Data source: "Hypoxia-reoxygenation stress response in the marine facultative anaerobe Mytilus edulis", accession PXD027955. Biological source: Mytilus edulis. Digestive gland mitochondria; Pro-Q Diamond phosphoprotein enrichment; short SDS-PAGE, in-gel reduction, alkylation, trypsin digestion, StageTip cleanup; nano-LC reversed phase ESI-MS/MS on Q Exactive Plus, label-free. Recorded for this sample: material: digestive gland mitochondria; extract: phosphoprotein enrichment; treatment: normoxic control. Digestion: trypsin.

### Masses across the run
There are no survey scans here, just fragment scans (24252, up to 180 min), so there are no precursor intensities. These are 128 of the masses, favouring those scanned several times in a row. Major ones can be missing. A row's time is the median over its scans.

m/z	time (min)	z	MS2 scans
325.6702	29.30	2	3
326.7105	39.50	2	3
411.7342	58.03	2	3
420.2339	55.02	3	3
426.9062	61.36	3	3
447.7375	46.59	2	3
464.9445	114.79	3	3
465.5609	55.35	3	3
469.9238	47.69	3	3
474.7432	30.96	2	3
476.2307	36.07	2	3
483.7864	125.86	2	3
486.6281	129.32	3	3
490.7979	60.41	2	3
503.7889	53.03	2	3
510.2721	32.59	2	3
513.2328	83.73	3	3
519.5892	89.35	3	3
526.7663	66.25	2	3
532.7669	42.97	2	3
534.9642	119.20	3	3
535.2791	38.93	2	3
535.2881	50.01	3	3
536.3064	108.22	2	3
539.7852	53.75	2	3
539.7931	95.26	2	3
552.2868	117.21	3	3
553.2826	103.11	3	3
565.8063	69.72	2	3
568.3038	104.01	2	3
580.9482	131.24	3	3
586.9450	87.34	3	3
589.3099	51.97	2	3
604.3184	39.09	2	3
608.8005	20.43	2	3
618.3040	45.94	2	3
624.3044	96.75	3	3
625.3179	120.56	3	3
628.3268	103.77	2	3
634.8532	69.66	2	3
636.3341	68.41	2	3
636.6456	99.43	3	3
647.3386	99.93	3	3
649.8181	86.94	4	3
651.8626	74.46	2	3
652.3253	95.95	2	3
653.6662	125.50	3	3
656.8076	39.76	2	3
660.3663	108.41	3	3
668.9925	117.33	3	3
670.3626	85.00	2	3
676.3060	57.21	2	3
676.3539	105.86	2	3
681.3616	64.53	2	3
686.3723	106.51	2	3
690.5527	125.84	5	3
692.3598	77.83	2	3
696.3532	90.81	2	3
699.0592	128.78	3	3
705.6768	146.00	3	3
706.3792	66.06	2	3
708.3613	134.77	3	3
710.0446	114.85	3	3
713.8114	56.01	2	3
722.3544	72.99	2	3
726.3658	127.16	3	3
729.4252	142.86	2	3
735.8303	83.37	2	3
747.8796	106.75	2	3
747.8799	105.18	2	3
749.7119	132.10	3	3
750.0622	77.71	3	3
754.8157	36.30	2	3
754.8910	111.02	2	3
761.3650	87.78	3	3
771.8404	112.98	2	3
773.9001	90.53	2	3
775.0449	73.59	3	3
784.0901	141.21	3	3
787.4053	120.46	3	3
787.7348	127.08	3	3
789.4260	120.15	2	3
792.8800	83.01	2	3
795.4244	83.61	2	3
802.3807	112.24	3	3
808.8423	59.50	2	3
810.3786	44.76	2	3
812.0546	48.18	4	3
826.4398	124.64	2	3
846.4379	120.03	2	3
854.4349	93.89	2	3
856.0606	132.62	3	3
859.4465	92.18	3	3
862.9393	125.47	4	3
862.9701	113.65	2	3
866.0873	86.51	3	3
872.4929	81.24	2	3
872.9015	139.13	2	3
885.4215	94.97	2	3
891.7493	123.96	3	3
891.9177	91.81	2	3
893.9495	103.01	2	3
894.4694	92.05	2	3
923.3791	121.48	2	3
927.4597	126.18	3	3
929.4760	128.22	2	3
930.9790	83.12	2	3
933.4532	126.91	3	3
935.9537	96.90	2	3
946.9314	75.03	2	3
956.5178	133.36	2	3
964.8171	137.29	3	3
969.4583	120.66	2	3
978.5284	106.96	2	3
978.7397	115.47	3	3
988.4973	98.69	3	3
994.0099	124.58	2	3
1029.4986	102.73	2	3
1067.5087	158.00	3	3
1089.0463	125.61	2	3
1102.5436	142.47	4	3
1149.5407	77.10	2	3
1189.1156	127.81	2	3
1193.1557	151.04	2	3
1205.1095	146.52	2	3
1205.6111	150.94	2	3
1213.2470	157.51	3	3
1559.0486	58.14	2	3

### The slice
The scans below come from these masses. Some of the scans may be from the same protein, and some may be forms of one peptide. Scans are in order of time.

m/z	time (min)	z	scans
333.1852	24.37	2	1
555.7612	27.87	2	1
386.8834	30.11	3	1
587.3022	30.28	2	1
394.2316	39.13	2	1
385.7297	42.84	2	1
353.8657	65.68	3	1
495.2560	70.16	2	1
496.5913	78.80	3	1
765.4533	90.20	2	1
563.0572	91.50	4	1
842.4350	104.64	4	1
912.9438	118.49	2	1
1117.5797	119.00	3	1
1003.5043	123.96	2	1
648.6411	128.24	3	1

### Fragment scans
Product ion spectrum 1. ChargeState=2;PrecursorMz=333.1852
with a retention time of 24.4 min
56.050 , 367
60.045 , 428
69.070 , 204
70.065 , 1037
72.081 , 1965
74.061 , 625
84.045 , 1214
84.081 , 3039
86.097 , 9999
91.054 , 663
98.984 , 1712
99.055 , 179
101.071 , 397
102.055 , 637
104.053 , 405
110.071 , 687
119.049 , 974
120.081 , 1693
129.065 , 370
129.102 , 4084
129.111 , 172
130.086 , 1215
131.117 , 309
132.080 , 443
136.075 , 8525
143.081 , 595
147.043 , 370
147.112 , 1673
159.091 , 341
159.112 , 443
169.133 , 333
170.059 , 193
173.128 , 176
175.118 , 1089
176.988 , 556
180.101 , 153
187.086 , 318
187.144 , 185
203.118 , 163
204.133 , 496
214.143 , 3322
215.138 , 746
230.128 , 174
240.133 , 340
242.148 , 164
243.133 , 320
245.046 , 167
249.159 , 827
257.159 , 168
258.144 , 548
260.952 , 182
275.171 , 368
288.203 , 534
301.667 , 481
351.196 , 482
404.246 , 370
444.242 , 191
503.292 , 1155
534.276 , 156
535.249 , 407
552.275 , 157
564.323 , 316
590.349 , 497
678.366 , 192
Peak labels:
- 147.112: y1+ +K
- 204.133: y2+ +G
- 275.171: y3+ +A
- 564.323: y6+ +AAF
- 129.102: y1-H2O+
- 130.086: y1-NH3+
- 257.159: y3-H2O+
- 258.144: y3-NH3+
- 74.061: a1+
- 84.081: immonium K-NH3
- 120.081: immonium F
Possible peptides:
  TAAFAGK, 70%
  none of these, 30%

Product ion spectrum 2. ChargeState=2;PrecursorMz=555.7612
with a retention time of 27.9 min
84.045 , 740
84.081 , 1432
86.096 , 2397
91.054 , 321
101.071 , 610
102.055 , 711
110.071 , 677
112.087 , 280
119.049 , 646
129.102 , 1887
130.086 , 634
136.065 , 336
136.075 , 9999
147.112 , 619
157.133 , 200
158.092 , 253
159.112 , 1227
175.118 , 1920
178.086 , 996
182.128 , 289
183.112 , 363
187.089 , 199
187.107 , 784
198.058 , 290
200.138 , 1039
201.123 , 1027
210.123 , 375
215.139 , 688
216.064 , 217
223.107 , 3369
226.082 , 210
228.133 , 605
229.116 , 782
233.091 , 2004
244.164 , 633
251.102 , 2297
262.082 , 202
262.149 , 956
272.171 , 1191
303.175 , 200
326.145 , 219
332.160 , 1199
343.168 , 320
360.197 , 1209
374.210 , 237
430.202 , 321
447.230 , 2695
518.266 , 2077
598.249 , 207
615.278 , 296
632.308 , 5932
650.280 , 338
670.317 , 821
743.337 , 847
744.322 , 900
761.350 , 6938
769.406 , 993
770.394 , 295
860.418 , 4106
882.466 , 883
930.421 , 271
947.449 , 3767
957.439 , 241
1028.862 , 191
Peak labels:
- 175.118: y1+ +R
- 303.175: y2+ +Q
- 360.197: y3+ +G
- 447.230: y4+ +S
- 518.266: y5+ +A
- 632.308: y6+ +N
- 761.350: y7+ +E
- 860.418: y8+ +V
- 947.449: y9+ +S
- 251.102: b2+ +YS
- 158.092: y1-NH3+
- 343.168: y3-NH3+
- 430.202: y4-NH3+
- 615.278: y6-NH3+
- 743.337: y7-H2O+
- 744.322: y7-NH3+
- 930.421: y9-NH3+
- 233.091: b2-H2O+
- 332.160: b3-H2O+
- 223.107: a2+
- 159.112: int(SV-CO)
- 187.107: int(SV)
- 201.123: int(VE-CO)
- 229.116: int(VE)
- 84.045: immonium E-H2O
- 101.071: immonium Q
- 102.055: immonium E
- 112.087: immonium R-NH3
- 136.075: immonium Y
Possible peptides:
  YSVENASGQR, 99%

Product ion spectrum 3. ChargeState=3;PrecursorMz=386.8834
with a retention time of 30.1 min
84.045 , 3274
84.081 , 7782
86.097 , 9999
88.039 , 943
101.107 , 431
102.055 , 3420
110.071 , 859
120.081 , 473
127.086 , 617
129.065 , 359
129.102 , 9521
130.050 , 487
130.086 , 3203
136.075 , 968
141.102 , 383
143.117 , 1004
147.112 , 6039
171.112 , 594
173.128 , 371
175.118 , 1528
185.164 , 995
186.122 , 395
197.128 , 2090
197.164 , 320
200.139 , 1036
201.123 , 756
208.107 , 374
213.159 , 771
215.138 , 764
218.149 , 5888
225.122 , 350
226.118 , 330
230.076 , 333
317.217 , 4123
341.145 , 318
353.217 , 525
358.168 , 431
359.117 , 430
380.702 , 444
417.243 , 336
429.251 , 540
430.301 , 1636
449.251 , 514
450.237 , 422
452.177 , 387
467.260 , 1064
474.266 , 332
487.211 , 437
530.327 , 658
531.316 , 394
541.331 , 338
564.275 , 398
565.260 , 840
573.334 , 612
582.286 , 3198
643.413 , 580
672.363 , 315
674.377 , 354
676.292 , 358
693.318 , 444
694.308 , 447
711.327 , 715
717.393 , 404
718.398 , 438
Peak labels:
- 147.112: y1+ +K
- 218.149: y2+ +A
- 317.217: y3+ +V
- 430.301: y4+ +I
- 129.102: y1-H2O+
- 130.086: y1-NH3+
- 200.139: y2-H2O+
- 201.123: y2-NH3+
- 541.331: y5-H2O+
- 225.122: b2-H2O+
- 353.217: b3-H2O+
- 467.260: b4-H2O+
- 582.286: b5-H2O+
- 711.327: b6-H2O+
- 102.055: a1+
- 215.138: a2+
- 143.117: int(VA-CO)
- 171.112: int(VA)
- 185.164: int(IV-CO)
- 213.159: int(IV)
- 230.076: int(ND)
- 358.168: int(KND)
- 359.117: int(NDE)
- 487.211: int(KNDE)
- 84.045: immonium E-H2O
- 84.081: immonium K-NH3
- 86.097: immonium L/I
- 88.039: immonium D
- 101.107: immonium K
Possible peptides:
  ELKNDEIVAK, 99%

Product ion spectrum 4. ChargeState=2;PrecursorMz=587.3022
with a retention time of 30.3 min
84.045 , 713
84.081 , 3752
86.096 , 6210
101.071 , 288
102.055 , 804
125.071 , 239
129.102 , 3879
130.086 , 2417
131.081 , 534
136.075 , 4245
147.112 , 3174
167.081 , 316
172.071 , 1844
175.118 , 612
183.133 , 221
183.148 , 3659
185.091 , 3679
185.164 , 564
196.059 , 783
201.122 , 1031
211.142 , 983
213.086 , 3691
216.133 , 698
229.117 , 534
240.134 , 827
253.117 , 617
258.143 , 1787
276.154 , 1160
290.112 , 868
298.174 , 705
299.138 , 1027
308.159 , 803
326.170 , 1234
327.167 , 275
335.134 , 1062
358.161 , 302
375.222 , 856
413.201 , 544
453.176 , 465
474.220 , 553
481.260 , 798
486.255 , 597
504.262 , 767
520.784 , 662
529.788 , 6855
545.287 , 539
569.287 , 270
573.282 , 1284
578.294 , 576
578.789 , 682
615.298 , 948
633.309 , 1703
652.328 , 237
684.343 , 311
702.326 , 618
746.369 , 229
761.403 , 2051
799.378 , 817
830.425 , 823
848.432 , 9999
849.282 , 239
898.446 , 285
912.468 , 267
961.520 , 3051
Peak labels:
- 147.112: y1+ +K
- 276.154: y2+ +E
- 375.222: y3+ +V
- 504.262: y4+ +E
- 633.309: y5+ +E
- 761.403: y6+ +K
- 848.432: y7+ +S
- 961.520: y8+ +I
- 481.260: y8++
- 529.788: y9++ +P
- 213.086: b2+ +DP
- 326.170: b3+ +I
- 413.201: b4+ +S
- 799.378: b7+ +KEE
- 898.446: b8+ +V
- 129.102: y1-H2O+
- 130.086: y1-NH3+
- 258.143: y2-H2O+
- 486.255: y4-H2O+
- 615.298: y5-H2O+
- 830.425: y7-H2O+
- 520.784: y9-H2O++
- 308.159: b3-H2O+
- 652.328: b6-H2O+
- 185.091: a2+
- 298.174: a3+
- 578.294: prec-H2O++
- 578.789: prec-NH3++
- 183.148: int(PI-CO)
- 201.122: int(IS)
- 211.142: int(PI)
- 216.133: int(SK)
- 229.117: int(EV)
- 358.161: int(EEV)
- 474.220: int(SKEE)
- 84.045: immonium E-H2O
- 84.081: immonium K-NH3
- 86.096: immonium L/I
- 102.055: immonium E
Possible peptides:
  DPISKEEVEK, 99%

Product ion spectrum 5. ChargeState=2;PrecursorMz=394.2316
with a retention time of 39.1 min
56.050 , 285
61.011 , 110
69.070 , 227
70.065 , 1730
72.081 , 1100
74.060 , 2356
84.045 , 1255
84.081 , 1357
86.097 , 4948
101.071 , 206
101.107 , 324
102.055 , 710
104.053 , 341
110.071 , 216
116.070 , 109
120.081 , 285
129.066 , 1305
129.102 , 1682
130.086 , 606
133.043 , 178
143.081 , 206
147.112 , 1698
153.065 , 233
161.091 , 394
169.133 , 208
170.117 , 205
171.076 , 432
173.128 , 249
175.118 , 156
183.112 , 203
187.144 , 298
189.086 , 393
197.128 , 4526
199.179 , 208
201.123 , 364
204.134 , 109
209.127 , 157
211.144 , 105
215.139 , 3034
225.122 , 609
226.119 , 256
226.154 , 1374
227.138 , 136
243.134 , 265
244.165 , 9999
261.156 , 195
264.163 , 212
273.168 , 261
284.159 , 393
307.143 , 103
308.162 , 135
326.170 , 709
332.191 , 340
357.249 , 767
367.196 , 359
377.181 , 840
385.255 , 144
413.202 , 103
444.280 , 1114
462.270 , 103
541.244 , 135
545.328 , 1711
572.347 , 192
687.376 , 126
Peak labels:
- 147.112: y1+ +K
- 244.165: y2+ +P
- 357.249: y3+ +I
- 444.280: y4+ +S
- 545.328: y5+ +T
- 273.168: y5++
- 243.134: b2+ +EI
- 129.102: y1-H2O+
- 130.086: y1-NH3+
- 226.154: y2-H2O+
- 227.138: y2-NH3+
- 264.163: y5-H2O++
- 225.122: b2-H2O+
- 326.170: b3-H2O+
- 413.202: b4-H2O+
- 102.055: a1+
- 215.139: a2+
- 161.091: int(TS-CO)
- 171.076: int(TS-H2O)
- 173.128: int(SI-CO)
- 183.112: int(SI-H2O)
- 189.086: int(TS)
- 201.123: int(SI)
- 211.144: int(IP)
- 70.065: immonium P
- 74.060: immonium T
- 84.045: immonium E-H2O
- 84.081: immonium K-NH3
- 86.097: immonium L/I
- 101.107: immonium K
Possible peptides:
  EITSIPK, 99%

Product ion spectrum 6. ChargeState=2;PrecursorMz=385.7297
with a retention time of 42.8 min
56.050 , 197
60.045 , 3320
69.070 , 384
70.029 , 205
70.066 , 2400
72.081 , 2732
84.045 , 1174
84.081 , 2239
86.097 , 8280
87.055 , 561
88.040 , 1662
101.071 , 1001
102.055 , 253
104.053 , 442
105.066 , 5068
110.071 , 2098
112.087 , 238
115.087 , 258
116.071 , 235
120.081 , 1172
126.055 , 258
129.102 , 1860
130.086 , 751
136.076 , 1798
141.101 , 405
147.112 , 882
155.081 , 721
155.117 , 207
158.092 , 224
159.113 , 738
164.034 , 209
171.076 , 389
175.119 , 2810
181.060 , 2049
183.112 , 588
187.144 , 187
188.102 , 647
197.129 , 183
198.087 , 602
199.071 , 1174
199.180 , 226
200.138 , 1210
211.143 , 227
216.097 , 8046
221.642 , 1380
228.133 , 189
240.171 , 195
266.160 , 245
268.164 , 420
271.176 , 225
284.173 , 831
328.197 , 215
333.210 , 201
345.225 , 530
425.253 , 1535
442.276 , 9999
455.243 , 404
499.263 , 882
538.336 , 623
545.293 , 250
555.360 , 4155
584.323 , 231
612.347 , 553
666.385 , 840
Peak labels: -
Possible peptides: unknown

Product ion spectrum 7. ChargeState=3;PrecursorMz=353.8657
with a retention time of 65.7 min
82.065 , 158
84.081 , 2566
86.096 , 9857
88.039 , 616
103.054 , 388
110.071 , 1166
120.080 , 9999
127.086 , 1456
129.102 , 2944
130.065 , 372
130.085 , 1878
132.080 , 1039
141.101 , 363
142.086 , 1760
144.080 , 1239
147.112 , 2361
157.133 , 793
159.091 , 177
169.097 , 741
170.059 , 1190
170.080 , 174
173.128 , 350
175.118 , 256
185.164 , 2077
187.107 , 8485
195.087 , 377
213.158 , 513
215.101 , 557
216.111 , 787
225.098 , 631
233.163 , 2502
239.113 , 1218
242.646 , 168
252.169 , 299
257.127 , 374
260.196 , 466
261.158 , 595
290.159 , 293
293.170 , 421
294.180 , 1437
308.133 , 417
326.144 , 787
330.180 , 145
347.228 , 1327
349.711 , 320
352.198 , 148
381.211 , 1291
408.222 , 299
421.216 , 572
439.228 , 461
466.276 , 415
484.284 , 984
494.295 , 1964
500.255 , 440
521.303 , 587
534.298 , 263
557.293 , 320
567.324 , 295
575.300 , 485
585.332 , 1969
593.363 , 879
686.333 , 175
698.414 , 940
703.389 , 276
Peak labels:
- 147.112: y1+ +K
- 260.196: y2+ +L
- 347.228: y3+ +S
- 484.284: y4+ +H
- 242.646: y4++
- 585.332: y5+ +T
- 293.170: y5++
- 698.414: y6+ +L
- 349.711: y6++
- 215.101: b2+ +DV
- 129.102: y1-H2O+
- 130.085: y1-NH3+
- 466.276: y4-H2O+
- 567.324: y5-H2O+
- 88.039: a1+
- 187.107: a2+
- 225.098: int(HS)
- 233.163: int(FL-CO)
- 239.113: int(TH)
- 261.158: int(FL)
- 308.133: int(THS-H2O)
- 326.144: int(THS)
- 352.198: int(LTH)
- 439.228: int(LTHS)
- 84.081: immonium K-NH3
- 86.096: immonium L/I
- 110.071: immonium H
- 120.080: immonium F
Possible peptides:
  DVFLTHSLK, 99%

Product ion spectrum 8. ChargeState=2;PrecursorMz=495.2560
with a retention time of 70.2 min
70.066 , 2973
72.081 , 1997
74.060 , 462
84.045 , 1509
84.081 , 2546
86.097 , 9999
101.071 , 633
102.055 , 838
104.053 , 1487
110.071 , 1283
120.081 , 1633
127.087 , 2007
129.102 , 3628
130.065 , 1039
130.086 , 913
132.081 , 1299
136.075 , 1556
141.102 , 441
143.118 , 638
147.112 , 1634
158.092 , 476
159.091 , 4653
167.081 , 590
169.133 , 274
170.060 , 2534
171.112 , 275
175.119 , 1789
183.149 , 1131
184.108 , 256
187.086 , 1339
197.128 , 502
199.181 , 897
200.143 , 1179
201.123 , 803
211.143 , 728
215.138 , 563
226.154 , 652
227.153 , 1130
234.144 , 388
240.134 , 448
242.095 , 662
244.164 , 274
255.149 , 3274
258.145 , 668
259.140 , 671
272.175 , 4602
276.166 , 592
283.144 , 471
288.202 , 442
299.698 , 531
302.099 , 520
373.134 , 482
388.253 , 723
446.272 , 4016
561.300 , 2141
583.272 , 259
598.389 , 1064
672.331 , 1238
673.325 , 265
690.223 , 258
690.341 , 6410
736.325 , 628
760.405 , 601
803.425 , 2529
Peak labels:
- 175.119: y1+ +R
- 276.166: y2+ +T
- 446.272: y4+ +GI
- 803.425: y7+ +VEE
- 158.092: y1-NH3+
- 259.140: y2-NH3+
- 72.081: immonium V
- 74.060: immonium T
- 84.045: immonium E-H2O
- 86.097: immonium L/I
- 102.055: immonium E
- 159.091: immonium W
Possible peptides:
  WVEEGITR, 90%

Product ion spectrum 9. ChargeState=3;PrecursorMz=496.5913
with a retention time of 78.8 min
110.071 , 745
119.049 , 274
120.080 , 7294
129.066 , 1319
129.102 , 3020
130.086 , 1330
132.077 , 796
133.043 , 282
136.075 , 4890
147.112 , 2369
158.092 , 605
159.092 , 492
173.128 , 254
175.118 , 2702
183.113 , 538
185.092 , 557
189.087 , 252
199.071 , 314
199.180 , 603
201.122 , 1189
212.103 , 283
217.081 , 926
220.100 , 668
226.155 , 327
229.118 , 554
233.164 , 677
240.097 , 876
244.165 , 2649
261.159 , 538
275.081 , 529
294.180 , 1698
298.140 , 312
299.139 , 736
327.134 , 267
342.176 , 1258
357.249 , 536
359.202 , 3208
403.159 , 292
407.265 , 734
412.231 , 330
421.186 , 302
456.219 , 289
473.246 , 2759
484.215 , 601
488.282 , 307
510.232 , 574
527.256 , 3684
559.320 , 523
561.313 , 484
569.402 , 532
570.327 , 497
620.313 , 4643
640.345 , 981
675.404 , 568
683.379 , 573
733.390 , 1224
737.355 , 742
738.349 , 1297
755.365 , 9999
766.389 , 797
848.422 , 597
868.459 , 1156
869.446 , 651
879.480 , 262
Peak labels:
- 175.118: y1+ +R
- 359.202: y3+ +PS
- 473.246: y4+ +N
- 620.313: y5+ +F
- 733.390: y6+ +I
- 848.422: y7+ +D
- 412.231: b4+
- 527.256: b5+ +D
- 640.345: b6+ +L
- 755.365: b7+ +D
- 868.459: b8+ +I
- 158.092: y1-NH3+
- 342.176: y3-NH3+
- 456.219: y4-NH3+
- 510.232: b5-NH3+
- 737.355: b7-H2O+
- 738.349: b7-NH3+
- 185.092: int(PS)
- 201.122: int(DL-CO)
- 212.103: int(NP)
- 229.118: int(DL)
- 233.164: int(IF-CO)
- 261.159: int(IF)
- 120.080: immonium F
Possible peptides:
  RPSADLDIFNPSR, 99%

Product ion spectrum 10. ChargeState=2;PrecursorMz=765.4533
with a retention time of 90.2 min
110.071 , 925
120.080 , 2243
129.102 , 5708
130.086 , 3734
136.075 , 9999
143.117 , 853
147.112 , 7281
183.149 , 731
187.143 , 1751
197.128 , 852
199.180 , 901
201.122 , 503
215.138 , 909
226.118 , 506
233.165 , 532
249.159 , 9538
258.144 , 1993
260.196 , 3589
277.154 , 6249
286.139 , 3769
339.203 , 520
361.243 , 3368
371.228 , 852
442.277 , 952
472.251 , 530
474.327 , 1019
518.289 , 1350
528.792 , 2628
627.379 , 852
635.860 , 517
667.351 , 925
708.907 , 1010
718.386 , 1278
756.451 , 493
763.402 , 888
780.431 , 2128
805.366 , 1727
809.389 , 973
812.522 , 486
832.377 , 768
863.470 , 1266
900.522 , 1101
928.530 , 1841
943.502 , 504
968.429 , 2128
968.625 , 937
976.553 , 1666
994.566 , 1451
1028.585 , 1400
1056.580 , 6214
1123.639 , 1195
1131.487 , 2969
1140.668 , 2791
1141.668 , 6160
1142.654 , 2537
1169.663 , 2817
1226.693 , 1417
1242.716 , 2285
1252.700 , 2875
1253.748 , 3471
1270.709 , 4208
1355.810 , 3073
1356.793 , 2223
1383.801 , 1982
Peak labels:
- 147.112: y1+ +K
- 260.196: y2+ +L
- 361.243: y3+ +T
- 474.327: y4+ +I
- 812.522: y7+ +PIQ
- 968.625: y8+ +R
- 1140.668: y10+ +GD
- 1253.748: y11+ +L
- 627.379: y11++
- 708.907: y12++ +Y
- 277.154: b2+ +LY
- 718.386: b6+
- 928.530: b8+ +PI
- 1056.580: b9+ +Q
- 528.792: b9++
- 1169.663: b10+ +I
- 1270.709: b11+ +T
- 635.860: b11++
- 1383.801: b12+ +L
- 129.102: y1-H2O+
- 130.086: y1-NH3+
- 1123.639: y10-NH3+
- 1252.700: b11-H2O+
- 249.159: a2+
- 900.522: a8+
- 1028.585: a9+
- 1141.668: a10+
- 1242.716: a11+
- 756.451: prec-H2O++
- 187.143: int(IT-CO)
- 197.128: int(IT-H2O)
- 215.138: int(IT)
- 286.139: int(LGD)
- 339.203: int(PIQ)
- 136.075: immonium Y
Possible peptides:
  LYLGDRPIQITLK, 99%

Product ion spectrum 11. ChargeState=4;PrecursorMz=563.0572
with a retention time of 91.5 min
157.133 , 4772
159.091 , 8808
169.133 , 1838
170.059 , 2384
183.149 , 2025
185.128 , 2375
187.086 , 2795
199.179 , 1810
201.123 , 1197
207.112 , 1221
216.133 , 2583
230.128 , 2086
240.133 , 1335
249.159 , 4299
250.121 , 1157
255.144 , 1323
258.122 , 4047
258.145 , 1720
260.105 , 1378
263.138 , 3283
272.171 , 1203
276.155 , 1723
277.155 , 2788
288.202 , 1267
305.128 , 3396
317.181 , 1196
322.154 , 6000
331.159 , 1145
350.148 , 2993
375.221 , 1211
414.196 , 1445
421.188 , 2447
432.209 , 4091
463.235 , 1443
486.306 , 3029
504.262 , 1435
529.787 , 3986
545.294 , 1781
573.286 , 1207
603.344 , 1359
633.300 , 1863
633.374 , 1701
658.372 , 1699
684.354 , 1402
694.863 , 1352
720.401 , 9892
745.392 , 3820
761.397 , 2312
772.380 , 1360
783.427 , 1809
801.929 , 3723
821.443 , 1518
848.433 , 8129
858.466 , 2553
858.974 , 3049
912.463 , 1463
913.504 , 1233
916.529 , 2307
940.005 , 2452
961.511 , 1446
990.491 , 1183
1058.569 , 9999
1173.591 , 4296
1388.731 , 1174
Relative to scan 4, this peptide measures about 1075.61 Da heavier. The peaks in common include that scan's y2+, y3+, y4+, y5+, y6+, y7+, y8+ and y9++.
Peak labels:
- 276.155: y2+ +EK
- 375.221: y3+ +V
- 504.262: y4+ +E
- 633.300: y5+ +E
- 761.397: y6+ +K
- 848.433: y7+ +S
- 961.511: y8+ +I
- 1058.569: y9+ +P
- 529.787: y9++
- 1173.591: y10+ +D
- 1388.731: y12+ +SK
- 694.863: y12++
- 745.392: y13++ +T
- 801.929: y14++ +I
- 858.466: y15++ +L
- 940.005: y16++ +Y
- 185.128: b2+ +LA
- 258.145: y2-H2O+
- 157.133: a2+
- 201.123: int(IS)
- 216.133: int(SK)
- 230.128: int(AW-CO)
- 249.159: int(YL-CO)
- 258.122: int(AW)
- 277.155: int(YL)
- 317.181: int(TSK)
- 322.154: int(WY-CO)
- 331.159: int(SKD)
- 350.148: int(WY)
- 421.188: int(AWY)
- 432.209: int(TSKD)
- 463.235: int(WYL)
- 684.354: int(PISKEE)
- 159.091: immonium W
- 858.974: y15++ 13C
Possible peptides:
  LAWYLITSKDPISKEEVEK, 99%

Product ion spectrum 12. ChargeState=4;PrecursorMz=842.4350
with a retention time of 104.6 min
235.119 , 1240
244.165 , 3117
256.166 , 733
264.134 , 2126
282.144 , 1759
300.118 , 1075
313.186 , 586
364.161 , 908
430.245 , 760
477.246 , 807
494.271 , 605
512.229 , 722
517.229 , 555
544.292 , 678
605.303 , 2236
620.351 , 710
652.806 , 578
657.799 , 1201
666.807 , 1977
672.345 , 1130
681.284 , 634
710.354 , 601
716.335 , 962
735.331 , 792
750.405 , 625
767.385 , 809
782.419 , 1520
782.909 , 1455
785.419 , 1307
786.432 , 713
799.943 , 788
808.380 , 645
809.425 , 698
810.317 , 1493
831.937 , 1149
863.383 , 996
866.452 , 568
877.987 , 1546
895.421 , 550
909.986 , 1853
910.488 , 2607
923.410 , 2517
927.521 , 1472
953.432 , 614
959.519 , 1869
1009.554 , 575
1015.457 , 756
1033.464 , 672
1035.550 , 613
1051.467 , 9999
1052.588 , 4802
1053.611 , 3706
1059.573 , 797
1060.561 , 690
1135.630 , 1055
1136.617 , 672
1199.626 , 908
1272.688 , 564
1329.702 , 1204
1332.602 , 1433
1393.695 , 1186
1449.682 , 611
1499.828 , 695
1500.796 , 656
Peak labels:
- 244.165: y2+ +PK
- 430.245: y3+ +W
- 544.292: y4+ +N
- 672.345: y5+ +Q
- 785.419: y6+ +I
- 1052.588: y9+ +PGI
- 1199.626: y10+ +M(ox)
- 1393.695: y12+ +GH
- 782.419: y14++ +GI
- 831.937: y15++ +V
- 909.986: y17++ +GV
- 959.519: y18++ +V
- 1059.573: y20++ +TV
- 681.284: b6+
- 810.317: b7+ +E
- 923.410: b8+ +L
- 1051.467: b9+ +Q
- 1449.682: b13+
- 264.134: y4-NH3++
- 1035.550: y9-NH3+
- 1135.630: y10-CH4SO+
- 1272.688: y11-CH4SO+
- 1329.702: y12-CH4SO+
- 750.405: y14-CH4SO++
- 799.943: y15-CH4SO++
- 877.987: y17-CH4SO++
- 927.521: y18-CH4SO++
- 300.118: b3-H2O+
- 1033.464: b9-H2O+
- 517.229: b9-H2O++
- 1332.602: b12-H2O+
- 666.807: b12-H2O++
- 716.335: b13-H2O++
- 235.119: int(PH)
- 256.166: int(VVG)
- 313.186: int(GVVG)
- 364.161: int(EPH)
- 477.246: int(PHEL)
- 605.303: int(PHELQ)
- 910.488: y17++ 13C
Possible peptides:
  STEEPHELQPTTVVGVVGIGHM(ox)PGIIQNWPK, 99%

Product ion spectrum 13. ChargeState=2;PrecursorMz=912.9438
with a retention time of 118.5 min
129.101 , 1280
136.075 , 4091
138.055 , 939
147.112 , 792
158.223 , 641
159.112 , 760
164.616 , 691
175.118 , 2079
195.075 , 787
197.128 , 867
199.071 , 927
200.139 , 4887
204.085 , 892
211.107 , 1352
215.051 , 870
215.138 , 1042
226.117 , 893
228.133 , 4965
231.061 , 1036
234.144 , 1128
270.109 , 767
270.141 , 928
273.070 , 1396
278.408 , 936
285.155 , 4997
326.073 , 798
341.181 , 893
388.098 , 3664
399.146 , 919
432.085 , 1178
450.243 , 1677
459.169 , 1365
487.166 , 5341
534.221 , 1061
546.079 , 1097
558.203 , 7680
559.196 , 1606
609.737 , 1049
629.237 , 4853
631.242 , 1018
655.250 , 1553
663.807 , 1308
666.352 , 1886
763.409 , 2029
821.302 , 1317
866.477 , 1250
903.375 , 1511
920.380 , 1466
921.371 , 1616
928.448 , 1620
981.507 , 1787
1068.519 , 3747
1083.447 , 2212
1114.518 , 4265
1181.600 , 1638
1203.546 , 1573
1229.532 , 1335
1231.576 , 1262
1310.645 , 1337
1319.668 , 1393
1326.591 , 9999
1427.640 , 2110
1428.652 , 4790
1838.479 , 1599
Peak labels:
- 175.118: y1+ +R
- 450.243: y3+ +QF
- 928.448: y7+
- 1114.518: y9+ +GE
- 1229.532: y10+ +D
- 1326.591: y11+ +P
- 1427.640: y12+ +T
- 228.133: b2+ +NL
- 285.155: b3+ +G
- 211.107: b2-NH3+
- 200.139: a2+
- 270.109: int(PDG)
- 399.146: int(PDGE)
- 136.075: immonium Y
Possible peptides:
  NLGLTPDGESYLDQFR, 99%

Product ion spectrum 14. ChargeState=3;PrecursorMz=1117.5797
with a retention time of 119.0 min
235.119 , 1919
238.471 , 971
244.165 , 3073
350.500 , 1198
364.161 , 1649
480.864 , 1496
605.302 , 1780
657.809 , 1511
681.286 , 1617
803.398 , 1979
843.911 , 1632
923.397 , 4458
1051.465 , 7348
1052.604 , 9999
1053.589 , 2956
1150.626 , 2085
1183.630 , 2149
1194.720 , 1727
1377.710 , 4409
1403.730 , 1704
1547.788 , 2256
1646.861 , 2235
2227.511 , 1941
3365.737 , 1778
Relative to scan 12, this peptide measures about 15.99 Da lighter. Shared peaks include scan 12's b6+, b8+, b9+, y2+ and y9+. Shifted by that mass: that scan's y10+ to 1183.630, y12+ to 1377.710.
Peak labels:
- 244.165: y2+ +PK
- 1052.604: y9+
- 1183.630: y10+ +M
- 1377.710: y12+ +GH
- 1547.788: y14+ +GI
- 1646.861: y15+ +V
- 1150.626: y22++
- 681.286: b6+
- 923.397: b8+ +EL
- 1051.465: b9+ +Q
- 803.398: b15++
- 843.911: b16-H2O++
- 235.119: int(PH)
- 364.161: int(EPH)
- 605.302: int(PHELQ)
Possible peptides:
  STEEPHELQPTTVVGVVGIGHMPGIIQNWPK, 90%

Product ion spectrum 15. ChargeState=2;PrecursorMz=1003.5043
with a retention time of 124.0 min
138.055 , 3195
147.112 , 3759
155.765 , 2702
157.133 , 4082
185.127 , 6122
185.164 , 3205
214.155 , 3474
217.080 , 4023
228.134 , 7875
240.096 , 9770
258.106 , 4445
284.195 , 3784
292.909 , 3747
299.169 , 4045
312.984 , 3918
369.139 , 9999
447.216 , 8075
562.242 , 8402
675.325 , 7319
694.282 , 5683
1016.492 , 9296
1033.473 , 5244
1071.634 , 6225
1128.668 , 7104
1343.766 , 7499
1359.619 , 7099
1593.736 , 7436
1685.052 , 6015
Peak labels:
- 147.112: y1+ +K
- 447.216: y4+ +EGN
- 562.242: y5+ +D
- 675.325: y6+ +I
- 1016.492: y9+ +NNL
- 1359.619: y12+ +DDI
- 1593.736: y14+ +SF
- 185.127: b2+ +LA
- 284.195: b3+ +V
- 157.133: a2+
- 299.169: int(AVQ)
Possible peptides:
  LAVQSFDDINNLIDEGNK selected as M+1, 99%

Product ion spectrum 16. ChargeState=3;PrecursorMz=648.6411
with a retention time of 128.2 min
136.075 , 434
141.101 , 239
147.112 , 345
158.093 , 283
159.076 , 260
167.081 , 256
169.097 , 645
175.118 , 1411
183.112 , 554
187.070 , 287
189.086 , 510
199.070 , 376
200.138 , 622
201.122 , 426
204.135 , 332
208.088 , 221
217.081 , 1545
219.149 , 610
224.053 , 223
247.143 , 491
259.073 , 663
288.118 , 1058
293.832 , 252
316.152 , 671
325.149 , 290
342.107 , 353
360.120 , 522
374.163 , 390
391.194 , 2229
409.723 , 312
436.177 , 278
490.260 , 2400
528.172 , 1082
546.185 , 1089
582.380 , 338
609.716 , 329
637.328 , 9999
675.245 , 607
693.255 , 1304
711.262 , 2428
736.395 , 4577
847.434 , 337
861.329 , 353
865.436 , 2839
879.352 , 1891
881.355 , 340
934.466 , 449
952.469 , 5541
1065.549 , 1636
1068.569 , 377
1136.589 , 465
Peak labels:
- 175.118: y1+ +R
- 391.194: y3+ +SE
- 490.260: y4+ +V
- 637.328: y5+ +F
- 736.395: y6+ +V
- 865.436: y7+ +E
- 952.469: y8+ +S
- 1065.549: y9+ +L
- 1136.589: y10+ +A
- 711.262: b6+
- 879.352: b8+ +PA
- 158.093: y1-NH3+
- 374.163: y3-NH3+
- 847.434: y7-H2O+
- 934.466: y8-H2O+
- 259.073: b2-H2O+
- 360.120: b3-H2O+
- 546.185: b5-H2O+
- 693.255: b6-H2O+
- 141.101: int(PA-CO)
- 159.076: int(TG)
- 169.097: int(PA)
- 183.112: int(LS-H2O)
- 187.070: int(GE)
- 189.086: int(SE-CO)
- 199.070: int(SE-H2O)
- 201.122: int(LS)
- 217.081: int(SE)
- 219.149: int(VF-CO)
- 247.143: int(VF)
- 288.118: int(TGE)
Possible peptides:
  EM(ox)TGEFPALSEVFVSER, 99%

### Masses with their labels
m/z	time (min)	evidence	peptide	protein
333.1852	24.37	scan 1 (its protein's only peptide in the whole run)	TAAFAGK (uncertain)	Nose resistant-to-fluoxetine protein N-terminal domain-containing protein (A0A8S3V399), if the peptide is right (rests on one peptide)
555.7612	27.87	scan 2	YSVENASGQR	Phospholipid scramblase (A0A8S3U189)
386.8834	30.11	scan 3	ELKNDEIVAK	Uncharacterized protein (A0A8S3VIT4)
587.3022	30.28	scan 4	DPISKEEVEK	TraB domain-containing protein (A0A8S3RWN0)
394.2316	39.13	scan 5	EITSIPK	TraB domain-containing protein (A0A8S3RWN0)
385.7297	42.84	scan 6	no label	-
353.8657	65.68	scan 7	DVFLTHSLK	TraB domain-containing protein (A0A8S3RWN0)
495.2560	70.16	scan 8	WVEEGITR	Uncharacterized protein (A0A8S3VIT4)
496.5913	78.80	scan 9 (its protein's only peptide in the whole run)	RPSADLDIFNPSR	Uncharacterized protein (A0A8S3U132) (rests on one peptide)
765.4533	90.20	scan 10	LYLGDRPIQITLK	TraB domain-containing protein (A0A8S3RWN0)
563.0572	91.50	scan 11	LAWYLITSKDPISKEEVEK	TraB domain-containing protein (A0A8S3RWN0)
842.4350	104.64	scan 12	STEEPHELQPTTVVGVVGIGHM(ox)PGIIQNWPK	TraB domain-containing protein (A0A8S3RWN0)
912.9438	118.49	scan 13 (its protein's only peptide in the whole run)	NLGLTPDGESYLDQFR	MRT43 (A0A8S3SA26) (rests on one peptide)
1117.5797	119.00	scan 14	STEEPHELQPTTVVGVVGIGHMPGIIQNWPK	TraB domain-containing protein (A0A8S3RWN0)
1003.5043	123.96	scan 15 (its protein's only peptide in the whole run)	LAVQSFDDINNLIDEGNK selected as M+1	Kinesin-like protein unc-104 (A0A8S3UQA0) (rests on one peptide)
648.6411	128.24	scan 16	EM(ox)TGEFPALSEVFVSER	TraB domain-containing protein (A0A8S3RWN0)

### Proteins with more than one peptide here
- Scans 3 and 8: 2 peptides of Uncharacterized protein (MEDL_68488, A0A8S3VIT4). These scans cover residues 111-120 and 125-132 of its 161 residues.
- Scans 4, 5, 7, 10, 11, 12, 14 and 16: 7 peptides of TraB domain-containing protein (MEDL_27325, A0A8S3RWN0). These scans cover residues 189-201, 215-233, 246-271, 279-309 and 316-322 of its 363 residues.